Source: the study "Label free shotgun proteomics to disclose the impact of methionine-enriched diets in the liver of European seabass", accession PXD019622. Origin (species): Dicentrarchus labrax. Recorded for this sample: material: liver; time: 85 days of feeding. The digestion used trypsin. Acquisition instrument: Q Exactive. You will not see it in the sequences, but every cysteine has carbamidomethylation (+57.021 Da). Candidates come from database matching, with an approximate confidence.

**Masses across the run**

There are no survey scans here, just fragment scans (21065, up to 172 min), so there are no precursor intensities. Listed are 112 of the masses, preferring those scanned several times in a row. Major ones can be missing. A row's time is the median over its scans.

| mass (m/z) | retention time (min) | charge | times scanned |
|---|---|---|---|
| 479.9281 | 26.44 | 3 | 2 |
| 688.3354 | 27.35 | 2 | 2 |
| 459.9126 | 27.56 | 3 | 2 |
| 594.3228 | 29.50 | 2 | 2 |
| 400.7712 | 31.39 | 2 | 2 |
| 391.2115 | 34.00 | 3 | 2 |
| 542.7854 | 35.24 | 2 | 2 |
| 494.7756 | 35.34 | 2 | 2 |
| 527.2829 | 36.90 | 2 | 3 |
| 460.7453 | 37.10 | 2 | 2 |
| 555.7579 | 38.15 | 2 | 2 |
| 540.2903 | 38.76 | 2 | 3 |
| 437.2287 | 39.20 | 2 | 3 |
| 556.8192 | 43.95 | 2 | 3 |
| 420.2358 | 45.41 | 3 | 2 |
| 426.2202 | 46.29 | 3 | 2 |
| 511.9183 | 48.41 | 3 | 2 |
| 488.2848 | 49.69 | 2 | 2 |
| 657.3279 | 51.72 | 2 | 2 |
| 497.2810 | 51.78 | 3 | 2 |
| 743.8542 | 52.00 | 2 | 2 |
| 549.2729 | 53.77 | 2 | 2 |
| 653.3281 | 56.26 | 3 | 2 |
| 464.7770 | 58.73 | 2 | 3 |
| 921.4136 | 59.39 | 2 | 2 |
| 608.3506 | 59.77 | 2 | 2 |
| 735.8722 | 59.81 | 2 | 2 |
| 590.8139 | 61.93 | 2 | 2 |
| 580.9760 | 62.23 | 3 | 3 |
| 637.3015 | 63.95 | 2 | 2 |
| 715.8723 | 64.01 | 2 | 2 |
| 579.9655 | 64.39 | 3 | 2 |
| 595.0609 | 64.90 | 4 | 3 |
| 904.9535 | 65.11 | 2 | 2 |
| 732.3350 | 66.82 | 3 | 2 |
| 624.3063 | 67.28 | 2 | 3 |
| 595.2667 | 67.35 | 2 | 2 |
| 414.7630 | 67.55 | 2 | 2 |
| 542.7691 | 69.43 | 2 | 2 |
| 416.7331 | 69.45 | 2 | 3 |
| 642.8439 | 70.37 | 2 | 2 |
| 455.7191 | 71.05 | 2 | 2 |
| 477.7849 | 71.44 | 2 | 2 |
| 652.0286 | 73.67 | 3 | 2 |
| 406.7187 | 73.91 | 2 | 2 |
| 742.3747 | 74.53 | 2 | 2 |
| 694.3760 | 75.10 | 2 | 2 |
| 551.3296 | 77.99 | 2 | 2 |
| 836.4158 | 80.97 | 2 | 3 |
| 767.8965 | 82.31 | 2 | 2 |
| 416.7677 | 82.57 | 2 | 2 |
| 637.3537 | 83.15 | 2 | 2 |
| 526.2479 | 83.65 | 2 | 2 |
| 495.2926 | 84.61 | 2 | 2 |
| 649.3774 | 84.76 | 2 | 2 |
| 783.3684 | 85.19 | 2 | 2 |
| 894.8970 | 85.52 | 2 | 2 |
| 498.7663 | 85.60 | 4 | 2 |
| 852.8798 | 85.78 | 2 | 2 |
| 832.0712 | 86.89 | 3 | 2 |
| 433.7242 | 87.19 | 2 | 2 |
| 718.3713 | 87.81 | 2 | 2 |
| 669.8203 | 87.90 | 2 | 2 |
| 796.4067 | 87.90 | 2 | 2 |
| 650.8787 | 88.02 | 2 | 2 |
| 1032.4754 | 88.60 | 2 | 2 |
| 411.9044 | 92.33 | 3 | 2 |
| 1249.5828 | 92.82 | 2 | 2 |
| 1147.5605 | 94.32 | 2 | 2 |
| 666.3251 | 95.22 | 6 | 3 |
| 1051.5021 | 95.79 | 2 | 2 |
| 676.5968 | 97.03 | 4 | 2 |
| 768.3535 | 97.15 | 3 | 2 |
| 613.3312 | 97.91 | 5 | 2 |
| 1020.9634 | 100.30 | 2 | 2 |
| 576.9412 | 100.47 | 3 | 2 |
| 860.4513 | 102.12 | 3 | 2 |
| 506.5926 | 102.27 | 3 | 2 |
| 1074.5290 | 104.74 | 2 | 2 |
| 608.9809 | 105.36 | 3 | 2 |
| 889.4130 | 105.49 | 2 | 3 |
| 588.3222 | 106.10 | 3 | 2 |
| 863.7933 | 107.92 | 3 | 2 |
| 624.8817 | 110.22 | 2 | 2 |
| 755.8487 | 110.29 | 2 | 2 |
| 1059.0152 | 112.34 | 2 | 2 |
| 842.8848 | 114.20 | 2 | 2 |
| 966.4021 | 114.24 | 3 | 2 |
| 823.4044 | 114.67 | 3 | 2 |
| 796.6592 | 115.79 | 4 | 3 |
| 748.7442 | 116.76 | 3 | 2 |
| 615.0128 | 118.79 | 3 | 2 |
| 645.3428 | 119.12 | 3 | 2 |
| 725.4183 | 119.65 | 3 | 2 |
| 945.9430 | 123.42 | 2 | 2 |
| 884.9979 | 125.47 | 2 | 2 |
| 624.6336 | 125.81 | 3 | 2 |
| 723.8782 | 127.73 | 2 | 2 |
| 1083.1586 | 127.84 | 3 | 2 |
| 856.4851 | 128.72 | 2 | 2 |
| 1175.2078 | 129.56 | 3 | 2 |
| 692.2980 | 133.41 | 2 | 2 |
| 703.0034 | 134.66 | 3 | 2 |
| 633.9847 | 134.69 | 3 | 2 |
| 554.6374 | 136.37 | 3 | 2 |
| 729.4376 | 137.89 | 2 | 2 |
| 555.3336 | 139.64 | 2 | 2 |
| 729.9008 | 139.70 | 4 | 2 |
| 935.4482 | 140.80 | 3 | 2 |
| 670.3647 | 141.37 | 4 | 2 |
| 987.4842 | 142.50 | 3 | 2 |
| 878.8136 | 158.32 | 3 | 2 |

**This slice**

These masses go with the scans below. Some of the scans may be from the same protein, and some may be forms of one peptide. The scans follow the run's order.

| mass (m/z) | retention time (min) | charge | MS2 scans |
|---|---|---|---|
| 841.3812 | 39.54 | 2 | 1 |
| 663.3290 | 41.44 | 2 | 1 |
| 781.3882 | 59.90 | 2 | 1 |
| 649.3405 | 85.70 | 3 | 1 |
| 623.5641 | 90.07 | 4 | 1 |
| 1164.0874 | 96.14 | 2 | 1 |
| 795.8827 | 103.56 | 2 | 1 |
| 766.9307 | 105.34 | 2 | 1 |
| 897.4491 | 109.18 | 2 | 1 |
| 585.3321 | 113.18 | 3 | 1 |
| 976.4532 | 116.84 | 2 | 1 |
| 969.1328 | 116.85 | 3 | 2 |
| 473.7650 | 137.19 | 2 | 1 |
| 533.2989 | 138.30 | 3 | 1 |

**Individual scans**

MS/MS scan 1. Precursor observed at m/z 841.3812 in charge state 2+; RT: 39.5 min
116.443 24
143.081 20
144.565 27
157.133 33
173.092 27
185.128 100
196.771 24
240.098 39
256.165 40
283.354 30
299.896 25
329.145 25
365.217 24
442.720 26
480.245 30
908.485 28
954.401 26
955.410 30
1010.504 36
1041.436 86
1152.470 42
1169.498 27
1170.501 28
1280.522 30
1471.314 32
Labelled peaks: [(365.217, "y3"), (480.245, "y4"), (954.401, "y8"), (1041.436, "y9"), (1169.498, "y10"), (185.128, "b2"), (256.165, "b3"), (1152.470, "y10-17"), (1280.522, "y11-17"), (157.133, "a2"), (143.081, "internal-AA"), (329.145, "internal-AEQ"), (955.410, "y8 M+1"), (1170.501, "y10 M+1")]
Candidates, best first:
#1 LAAEQQSTEEDDFAK, probability 99%

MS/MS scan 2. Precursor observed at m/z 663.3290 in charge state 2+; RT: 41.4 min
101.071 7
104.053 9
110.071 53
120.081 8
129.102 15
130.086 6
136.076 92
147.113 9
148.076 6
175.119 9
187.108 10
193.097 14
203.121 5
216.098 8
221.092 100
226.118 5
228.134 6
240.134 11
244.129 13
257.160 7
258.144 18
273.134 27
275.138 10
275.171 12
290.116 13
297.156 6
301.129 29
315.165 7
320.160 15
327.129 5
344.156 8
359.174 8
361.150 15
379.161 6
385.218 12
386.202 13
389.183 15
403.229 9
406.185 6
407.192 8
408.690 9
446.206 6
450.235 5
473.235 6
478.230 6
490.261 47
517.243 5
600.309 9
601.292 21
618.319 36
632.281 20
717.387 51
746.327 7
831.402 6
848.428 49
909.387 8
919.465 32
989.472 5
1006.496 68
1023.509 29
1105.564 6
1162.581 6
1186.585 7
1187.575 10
Labelled peaks: [(147.113, "y1"), (275.171, "y2"), (403.229, "y3"), (490.261, "y4"), (618.319, "y5"), (717.387, "y6"), (848.428, "y7"), (919.465, "y8"), (1006.496, "y9"), (1105.564, "y10"), (1162.581, "y11"), (221.092, "b2"), (320.160, "b3"), (407.192, "b4"), (478.230, "b5"), (129.102, "y1-18"), (130.086, "y1-17"), (257.160, "y2-18"), (258.144, "y2-17"), (385.218, "y3-18"), (386.202, "y3-17"), (473.235, "y4-17"), (600.309, "y5-18"), (601.292, "y5-17"), (831.402, "y7-17"), (989.472, "y9-17"), (389.183, "b4-18"), (193.097, "a2"), (450.235, "a5"), (187.108, "internal-VS"), (216.098, "internal-QS"), (226.118, "internal-GVS-18"), (228.134, "internal-VQ"), (244.129, "internal-GVS"), (290.116, "internal-SAM"), (297.156, "internal-VQS-18"), (315.165, "internal-VQS"), (344.156, "internal-QSQ"), (359.174, "internal-MVQ"), (446.206, "internal-MVQS"), (101.071, "imm Q"), (104.053, "imm M"), (136.076, "imm Y")]
Candidates, best first:
#1 YGVSAMVQSQQK, probability 99%

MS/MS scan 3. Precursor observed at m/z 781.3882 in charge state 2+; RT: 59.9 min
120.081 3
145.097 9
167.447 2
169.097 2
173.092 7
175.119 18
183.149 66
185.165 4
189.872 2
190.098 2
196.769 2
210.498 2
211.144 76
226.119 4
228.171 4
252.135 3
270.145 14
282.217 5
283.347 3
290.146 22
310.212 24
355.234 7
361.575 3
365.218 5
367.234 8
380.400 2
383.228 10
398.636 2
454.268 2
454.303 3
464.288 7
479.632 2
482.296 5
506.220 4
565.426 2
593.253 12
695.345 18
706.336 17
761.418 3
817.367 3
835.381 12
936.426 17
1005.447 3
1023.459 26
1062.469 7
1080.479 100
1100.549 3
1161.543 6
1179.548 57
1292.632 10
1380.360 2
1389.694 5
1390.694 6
Labelled peaks: [(175.119, "y1"), (290.146, "y2"), (506.220, "y4"), (593.253, "y5"), (706.336, "y6"), (835.381, "y7"), (936.426, "y8"), (1023.459, "y9"), (1080.479, "y10"), (1179.548, "y11"), (1292.632, "y12"), (1389.694, "y13"), (695.345, "y13(2+)"), (173.092, "b2"), (270.145, "b3"), (383.228, "b4"), (482.296, "b5"), (817.367, "y7-18"), (1005.447, "y9-18"), (1062.469, "y10-18"), (1161.543, "y11-18"), (252.135, "b3-18"), (365.218, "b4-18"), (464.288, "b5-18"), (145.097, "a2"), (355.234, "a4"), (454.303, "a5"), (169.097, "internal-AP"), (183.149, "internal-PL-28"), (211.144, "internal-PL"), (310.212, "internal-PLV"), (367.234, "internal-PLVG"), (454.268, "internal-PLVGS"), (1390.694, "y13 M+1")]
Candidates, best first:
#1 TAPLVGSTELSTDDR, probability 99%

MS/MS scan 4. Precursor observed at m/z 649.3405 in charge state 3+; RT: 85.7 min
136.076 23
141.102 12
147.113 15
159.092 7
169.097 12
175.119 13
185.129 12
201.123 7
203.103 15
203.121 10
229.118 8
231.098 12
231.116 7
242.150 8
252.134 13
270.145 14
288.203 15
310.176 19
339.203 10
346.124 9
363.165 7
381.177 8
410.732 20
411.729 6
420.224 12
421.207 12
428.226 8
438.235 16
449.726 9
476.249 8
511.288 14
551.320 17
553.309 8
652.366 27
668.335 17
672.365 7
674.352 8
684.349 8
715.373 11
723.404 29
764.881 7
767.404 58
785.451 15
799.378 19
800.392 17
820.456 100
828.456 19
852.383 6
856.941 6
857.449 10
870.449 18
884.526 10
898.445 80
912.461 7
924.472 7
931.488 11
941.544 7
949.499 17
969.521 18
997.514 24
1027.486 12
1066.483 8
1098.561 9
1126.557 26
Labelled peaks: none
Candidates, best first: unknown

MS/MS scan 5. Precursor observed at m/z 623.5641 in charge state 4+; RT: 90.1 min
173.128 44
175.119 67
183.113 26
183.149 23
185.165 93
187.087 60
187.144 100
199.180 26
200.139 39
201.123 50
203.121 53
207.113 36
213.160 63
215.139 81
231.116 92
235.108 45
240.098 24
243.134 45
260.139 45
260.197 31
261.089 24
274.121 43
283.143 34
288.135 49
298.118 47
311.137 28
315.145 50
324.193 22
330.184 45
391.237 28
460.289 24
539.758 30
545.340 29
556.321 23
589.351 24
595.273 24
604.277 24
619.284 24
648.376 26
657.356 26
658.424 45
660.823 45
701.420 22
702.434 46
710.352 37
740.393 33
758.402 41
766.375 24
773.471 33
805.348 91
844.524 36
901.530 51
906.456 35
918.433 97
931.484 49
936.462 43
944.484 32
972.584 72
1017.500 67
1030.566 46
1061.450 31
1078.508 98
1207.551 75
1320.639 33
Labelled peaks: [(260.197, "y2"), (391.237, "y3"), (648.376, "y5"), (906.456, "y7"), (1078.508, "y9"), (539.758, "y9(2+)"), (1207.551, "y10"), (604.277, "y10(2+)"), (1320.639, "y11"), (660.823, "y11(2+)"), (710.352, "y12(2+)"), (657.356, "b6"), (758.402, "b7"), (944.484, "b8"), (595.273, "y10-18(2+)"), (740.393, "b7-18")]
Candidates, best first:
#1 IKDNSVTWQVLEGDEEKEMLK, probability 99%
Probably co-isolated: LCQSVLTVLGR/2 at m/z 623.35, with y1 175.119, b2 274.121, y5 545.340, y6 658.424, y8 844.524, y9 972.584

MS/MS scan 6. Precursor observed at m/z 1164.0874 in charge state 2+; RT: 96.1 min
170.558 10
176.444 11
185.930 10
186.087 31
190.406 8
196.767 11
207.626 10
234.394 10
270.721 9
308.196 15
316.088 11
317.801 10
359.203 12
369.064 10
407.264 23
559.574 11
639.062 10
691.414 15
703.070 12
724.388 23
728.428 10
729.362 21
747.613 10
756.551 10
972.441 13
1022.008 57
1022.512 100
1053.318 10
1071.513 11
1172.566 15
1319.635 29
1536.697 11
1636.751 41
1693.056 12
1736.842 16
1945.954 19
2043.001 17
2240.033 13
Labelled peaks: [(359.203, "y3"), (729.362, "y7"), (972.441, "y9"), (1071.513, "y10"), (1172.566, "y11"), (1319.635, "y12"), (1636.751, "y15"), (1945.954, "y18"), (2043.001, "y19"), (1022.008, "y19(2+)"), (186.087, "b2"), (691.414, "b7"), (308.196, "internal-PPL"), (407.264, "internal-VPPL"), (1022.512, "y19(2+) M+1")]
Candidates, best first:
#1 GQVPPLVTTDFTVQDQGNASPR, probability 90%

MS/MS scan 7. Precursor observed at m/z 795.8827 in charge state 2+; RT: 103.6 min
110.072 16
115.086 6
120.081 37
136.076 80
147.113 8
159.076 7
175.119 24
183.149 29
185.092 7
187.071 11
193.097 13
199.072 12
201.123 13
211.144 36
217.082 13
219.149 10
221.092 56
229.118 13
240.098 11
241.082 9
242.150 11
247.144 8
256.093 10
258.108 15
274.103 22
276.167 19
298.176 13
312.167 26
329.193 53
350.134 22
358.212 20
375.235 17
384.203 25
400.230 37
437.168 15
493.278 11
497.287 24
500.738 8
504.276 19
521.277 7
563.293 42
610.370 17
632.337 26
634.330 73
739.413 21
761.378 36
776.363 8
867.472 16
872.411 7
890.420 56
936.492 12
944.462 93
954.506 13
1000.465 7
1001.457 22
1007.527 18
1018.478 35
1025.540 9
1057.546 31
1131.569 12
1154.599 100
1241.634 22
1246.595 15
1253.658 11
Labelled peaks: [(175.119, "y1"), (329.193, "y3"), (400.230, "y4"), (563.293, "y5"), (634.330, "y6"), (944.462, "y8"), (1057.546, "y9"), (1154.599, "y10"), (1241.634, "y11"), (221.092, "b2"), (350.134, "b3"), (437.168, "b4"), (312.167, "y3-17"), (776.363, "b7-18"), (193.097, "a2"), (159.076, "internal-GE-28"), (183.149, "internal-PL-28"), (185.092, "internal-SP"), (187.071, "internal-GE"), (199.072, "internal-ES-18"), (211.144, "internal-PL"), (217.082, "internal-ES"), (256.093, "internal-GES-18"), (274.103, "internal-GES"), (298.176, "internal-SPL"), (358.212, "internal-PLF"), (521.277, "internal-PLFY"), (120.081, "imm F"), (136.076, "imm Y")]
Candidates, best first:
#1 YGESPLFYAYAPGR, probability 99%

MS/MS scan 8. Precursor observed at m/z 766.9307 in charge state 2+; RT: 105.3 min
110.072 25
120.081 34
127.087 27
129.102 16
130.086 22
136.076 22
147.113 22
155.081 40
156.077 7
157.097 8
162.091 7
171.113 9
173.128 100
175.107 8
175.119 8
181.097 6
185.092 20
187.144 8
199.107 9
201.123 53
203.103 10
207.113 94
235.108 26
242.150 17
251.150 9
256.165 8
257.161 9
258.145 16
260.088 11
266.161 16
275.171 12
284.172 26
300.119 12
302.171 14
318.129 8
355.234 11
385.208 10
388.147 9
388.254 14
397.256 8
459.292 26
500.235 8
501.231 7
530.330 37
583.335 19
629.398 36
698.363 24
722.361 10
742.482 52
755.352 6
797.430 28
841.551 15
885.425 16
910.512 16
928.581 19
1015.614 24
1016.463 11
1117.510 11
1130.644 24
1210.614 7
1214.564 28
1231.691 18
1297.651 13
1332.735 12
Labelled peaks: [(147.113, "y1"), (275.171, "y2"), (388.254, "y3"), (459.292, "y4"), (530.330, "y5"), (629.398, "y6"), (742.482, "y7"), (841.551, "y8"), (928.581, "y9"), (1015.614, "y10"), (1130.644, "y11"), (1231.691, "y12"), (1332.735, "y13"), (201.123, "b2"), (302.171, "b3"), (129.102, "y1-18"), (130.086, "y1-17"), (257.161, "y2-18"), (258.145, "y2-17"), (385.208, "b4-18"), (500.235, "b5-18"), (173.128, "a2"), (171.113, "internal-VA"), (175.107, "internal-TT-28"), (185.092, "internal-TT-18"), (203.103, "internal-TT"), (242.150, "internal-LQ"), (256.165, "internal-AAL"), (300.119, "internal-TTD-18"), (318.129, "internal-TTD"), (355.234, "internal-IVAA")]
Candidates, best first:
#1 SLTTDSSVIVAALQK, probability 99%

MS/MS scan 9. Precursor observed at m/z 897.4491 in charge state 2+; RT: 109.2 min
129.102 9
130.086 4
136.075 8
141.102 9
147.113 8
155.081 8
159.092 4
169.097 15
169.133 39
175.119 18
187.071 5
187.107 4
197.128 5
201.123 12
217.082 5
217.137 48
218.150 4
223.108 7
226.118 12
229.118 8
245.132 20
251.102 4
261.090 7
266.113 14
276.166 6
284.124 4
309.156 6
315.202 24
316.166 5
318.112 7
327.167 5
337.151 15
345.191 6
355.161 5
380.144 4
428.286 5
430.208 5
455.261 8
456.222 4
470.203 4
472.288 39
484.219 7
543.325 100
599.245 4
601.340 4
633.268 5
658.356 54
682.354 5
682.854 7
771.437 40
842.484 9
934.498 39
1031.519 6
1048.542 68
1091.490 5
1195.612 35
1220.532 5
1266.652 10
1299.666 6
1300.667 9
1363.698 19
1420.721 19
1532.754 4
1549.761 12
Labelled peaks: [(175.119, "y1"), (276.166, "y2"), (472.288, "y4"), (543.325, "y5"), (658.356, "y6"), (771.437, "y7"), (934.498, "y8"), (1048.542, "y9"), (1195.612, "y10"), (1266.652, "y11"), (1363.698, "y12"), (682.354, "y12(2+)"), (1420.721, "y13"), (1549.761, "y14"), (245.132, "b2"), (455.261, "y4-17"), (1031.519, "y9-17"), (217.137, "a2"), (141.102, "internal-PA-28"), (155.081, "internal-GP"), (169.097, "internal-PA"), (169.133, "internal-PV-28"), (187.071, "internal-EG"), (197.128, "internal-PV"), (201.123, "internal-VT"), (226.118, "internal-GPA"), (229.118, "internal-LD"), (261.090, "internal-ME"), (266.113, "internal-EGP-18"), (284.124, "internal-EGP"), (316.166, "internal-PAF"), (318.112, "internal-MEG"), (355.161, "internal-EGPA"), (430.208, "internal-PAFN"), (136.075, "imm Y"), (682.854, "y12(2+) M+1")]
Candidates, best first:
#1 IMEGPAFNYLDAPVTR, probability 99%

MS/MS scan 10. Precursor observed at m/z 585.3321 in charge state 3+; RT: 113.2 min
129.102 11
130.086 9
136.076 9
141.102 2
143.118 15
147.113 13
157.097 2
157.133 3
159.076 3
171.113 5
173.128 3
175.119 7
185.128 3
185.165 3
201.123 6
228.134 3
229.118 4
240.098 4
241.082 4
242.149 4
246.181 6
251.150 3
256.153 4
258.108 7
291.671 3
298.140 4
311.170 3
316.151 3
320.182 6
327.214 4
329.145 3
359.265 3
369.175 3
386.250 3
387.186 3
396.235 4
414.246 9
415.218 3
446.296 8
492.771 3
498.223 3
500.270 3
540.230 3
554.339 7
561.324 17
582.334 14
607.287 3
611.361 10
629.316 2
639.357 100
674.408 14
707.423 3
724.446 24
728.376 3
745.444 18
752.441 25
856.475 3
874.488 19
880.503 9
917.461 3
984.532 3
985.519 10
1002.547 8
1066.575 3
Labelled peaks: [(147.113, "y1"), (246.181, "y2"), (359.265, "y3"), (446.296, "y4"), (561.324, "y5"), (674.408, "y6"), (745.444, "y7"), (874.488, "y8"), (1002.547, "y9"), (327.214, "b3"), (414.246, "b4"), (256.153, "b5(2+)"), (582.334, "b6"), (291.671, "b6(2+)"), (639.357, "b7"), (320.182, "b7(2+)"), (752.441, "b8"), (880.503, "b9"), (129.102, "y1-18"), (130.086, "y1-17"), (856.475, "y8-18"), (984.532, "y9-18"), (985.519, "y9-17"), (492.771, "y9-18(2+)"), (396.235, "b4-18"), (386.250, "a4"), (554.339, "a6"), (611.361, "a7"), (724.446, "a8"), (143.118, "internal-AV-28"), (157.133, "internal-AI-28"), (171.113, "internal-AV"), (173.128, "internal-SL-28"), (185.128, "internal-AI"), (201.123, "internal-SL"), (229.118, "internal-ID"), (240.098, "internal-QE-18"), (242.149, "internal-LQ"), (258.108, "internal-QE"), (298.140, "internal-IDS-18"), (316.151, "internal-IDS"), (329.145, "internal-QEA"), (387.186, "internal-AIDS"), (415.218, "internal-DSLV")]
Candidates, best first:
#1 RAVSPAGLQEAIDSLVK, probability 99%

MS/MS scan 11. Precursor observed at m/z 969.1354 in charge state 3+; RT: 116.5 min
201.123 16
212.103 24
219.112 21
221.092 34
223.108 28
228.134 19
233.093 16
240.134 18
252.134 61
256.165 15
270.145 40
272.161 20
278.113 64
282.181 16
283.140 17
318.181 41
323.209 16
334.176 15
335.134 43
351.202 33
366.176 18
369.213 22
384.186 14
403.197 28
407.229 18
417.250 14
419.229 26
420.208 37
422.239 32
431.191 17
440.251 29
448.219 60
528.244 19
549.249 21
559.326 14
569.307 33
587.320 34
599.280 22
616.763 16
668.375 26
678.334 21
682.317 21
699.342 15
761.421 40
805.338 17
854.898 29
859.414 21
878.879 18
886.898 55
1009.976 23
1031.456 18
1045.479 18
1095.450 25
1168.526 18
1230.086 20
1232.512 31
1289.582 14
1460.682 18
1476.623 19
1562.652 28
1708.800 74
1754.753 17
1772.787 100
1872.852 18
Labelled peaks: none
Candidates, best first: no reliable match

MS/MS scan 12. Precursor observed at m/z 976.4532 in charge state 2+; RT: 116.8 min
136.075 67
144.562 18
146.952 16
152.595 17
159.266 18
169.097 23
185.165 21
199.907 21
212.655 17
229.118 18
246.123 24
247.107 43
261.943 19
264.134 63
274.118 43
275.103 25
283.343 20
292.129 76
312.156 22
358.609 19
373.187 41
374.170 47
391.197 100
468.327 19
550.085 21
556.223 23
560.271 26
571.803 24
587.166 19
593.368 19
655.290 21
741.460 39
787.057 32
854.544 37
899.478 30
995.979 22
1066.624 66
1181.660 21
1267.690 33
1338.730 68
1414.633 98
Labelled peaks: [(560.271, "y4"), (1414.633, "y12"), (292.129, "b2"), (391.197, "b3"), (274.118, "b2-18"), (275.103, "b2-17"), (373.187, "b3-18"), (374.170, "b3-17"), (264.134, "a2"), (169.097, "internal-PA"), (229.118, "internal-EV"), (556.223, "internal-PAEEE"), (655.290, "internal-PAEEEV"), (136.075, "imm Y")]
Candidates, best first:
#1 QYVFPAEEEVAEYYSK, probability 90%

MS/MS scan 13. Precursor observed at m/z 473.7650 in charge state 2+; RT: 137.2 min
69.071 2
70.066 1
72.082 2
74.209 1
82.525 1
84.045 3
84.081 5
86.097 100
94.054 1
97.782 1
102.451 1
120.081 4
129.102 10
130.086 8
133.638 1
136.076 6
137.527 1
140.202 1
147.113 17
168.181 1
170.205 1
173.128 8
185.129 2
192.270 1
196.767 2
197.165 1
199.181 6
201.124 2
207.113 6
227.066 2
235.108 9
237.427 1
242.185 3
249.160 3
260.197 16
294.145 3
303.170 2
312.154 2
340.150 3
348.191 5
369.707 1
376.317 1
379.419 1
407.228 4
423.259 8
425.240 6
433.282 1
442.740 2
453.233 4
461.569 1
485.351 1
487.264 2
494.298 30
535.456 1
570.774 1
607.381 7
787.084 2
Labelled peaks: [(147.113, "y1"), (260.197, "y2"), (423.259, "y3"), (494.298, "y4"), (607.381, "y5"), (227.066, "b2"), (340.150, "b3"), (453.233, "b4"), (129.102, "y1-18"), (130.086, "y1-17"), (242.185, "y2-18"), (84.045, "a1"), (312.154, "a3"), (425.240, "a4"), (185.129, "internal-IA"), (207.113, "internal-AY-28"), (235.108, "internal-AY"), (348.191, "internal-IAY"), (84.081, "imm K-17"), (86.097, "imm L/I"), (136.076, "imm Y")]
Candidates, best first:
#1 [Gln->pyro-Glu]-QDLIAYLK, probability 99%

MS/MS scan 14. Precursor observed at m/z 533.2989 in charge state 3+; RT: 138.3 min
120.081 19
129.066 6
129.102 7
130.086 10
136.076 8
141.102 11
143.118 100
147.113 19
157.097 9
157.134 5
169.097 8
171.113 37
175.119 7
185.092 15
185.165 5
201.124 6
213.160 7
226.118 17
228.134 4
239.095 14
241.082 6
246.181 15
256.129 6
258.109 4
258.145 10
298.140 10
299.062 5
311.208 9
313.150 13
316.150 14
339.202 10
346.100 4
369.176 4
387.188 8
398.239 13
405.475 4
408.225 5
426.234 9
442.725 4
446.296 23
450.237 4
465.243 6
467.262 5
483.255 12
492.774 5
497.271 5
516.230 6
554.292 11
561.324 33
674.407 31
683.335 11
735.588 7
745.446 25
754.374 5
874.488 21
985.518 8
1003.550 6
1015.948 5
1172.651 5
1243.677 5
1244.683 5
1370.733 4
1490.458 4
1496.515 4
Relative to scan 10, this peptide measures about 156.10 Da lighter. Recurring here: scan 10's y1, y2, y4, y5, y6, y7 and y8. Moved by the same mass: that scan's b3 to 171.113 (b2 here), b4 to 258.145 (b3 here), b6 to 426.234 (b5 here), b7 to 483.255 (b6 here).
Labelled peaks: [(147.113, "y1"), (246.181, "y2"), (446.296, "y4"), (561.324, "y5"), (674.407, "y6"), (745.446, "y7"), (874.488, "y8"), (1172.651, "y11"), (171.113, "b2"), (258.145, "b3"), (426.234, "b5"), (483.255, "b6"), (129.102, "y1-18"), (130.086, "y1-17"), (985.518, "y9-17"), (492.774, "y9-18(2+)"), (408.225, "b5-18"), (465.243, "b6-18"), (143.118, "a2"), (398.239, "a5"), (129.066, "internal-AG"), (141.102, "internal-PA-28"), (157.097, "internal-SP-28"), (169.097, "internal-PA"), (185.092, "internal-SP"), (185.165, "internal-LV-28"), (201.124, "internal-SL"), (213.160, "internal-LV"), (226.118, "internal-PAG"), (256.129, "internal-SPA"), (258.109, "internal-QE"), (298.140, "internal-IDS-18"), (313.150, "internal-SPAG"), (316.150, "internal-IDS"), (339.202, "internal-PAGL"), (387.188, "internal-AIDS"), (467.262, "internal-PAGLQ")]
Candidates, best first:
#1 AVSPAGLQEAIDSLVK, probability 99%

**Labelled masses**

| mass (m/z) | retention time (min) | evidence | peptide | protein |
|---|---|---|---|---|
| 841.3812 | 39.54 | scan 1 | LAAEQQSTEEDDFAK | dars1 |
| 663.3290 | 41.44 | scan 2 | YGVSAMVQSQQK | dars1 |
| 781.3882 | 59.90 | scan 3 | TAPLVGSTELSTDDR | sec24d |
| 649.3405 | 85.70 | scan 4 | unlabelled | - |
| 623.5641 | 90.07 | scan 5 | IKDNSVTWQVLEGDEEKEMLK | ssb |
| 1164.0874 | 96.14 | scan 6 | GQVPPLVTTDFTVQDQGNASPR | sec24d |
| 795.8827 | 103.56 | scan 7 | YGESPLFYAYAPGR | galk2 |
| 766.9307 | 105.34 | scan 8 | SLTTDSSVIVAALQK | ssb |
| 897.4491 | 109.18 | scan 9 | IMEGPAFNYLDAPVTR | pdhb |
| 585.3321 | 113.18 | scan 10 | RAVSPAGLQEAIDSLVK | pgm3 |
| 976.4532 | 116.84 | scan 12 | QYVFPAEEEVAEYYSK | ACAD11 |
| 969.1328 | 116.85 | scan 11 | unlabelled | - |
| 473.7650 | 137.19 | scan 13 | [Gln->pyro-Glu]-QDLIAYLK | Cytochrome c domain-containing protein (A0A8P4GSW3) |
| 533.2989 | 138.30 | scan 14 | AVSPAGLQEAIDSLVK | pgm3 |

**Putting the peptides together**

- Scans 1 and 2: 2 peptides of Aspartate--tRNA ligase, cytoplasmic (dars1, A0A8C4I1I2). These scans cover residues 42-56 and 59-70 of its 531 residues.
- Scans 3 and 6: 2 peptides of SEC24 homolog D, COPII coat complex component (sec24d, A0A8C4I6M0). These scans cover residues 321-342 and 884-898 of its 1064 residues.
- Scans 5 and 8: 2 peptides of Small RNA binding exonuclease protection factor La (ssb, A0A8C4IQ95). These scans cover residues 58-72 and 295-315 of its 398 residues.
- Scans 10 and 14: 2 peptides of Phosphoacetylglucosamine mutase (pgm3, A0A8C4ELL2). These scans cover residues 498-514 of its 570 residues.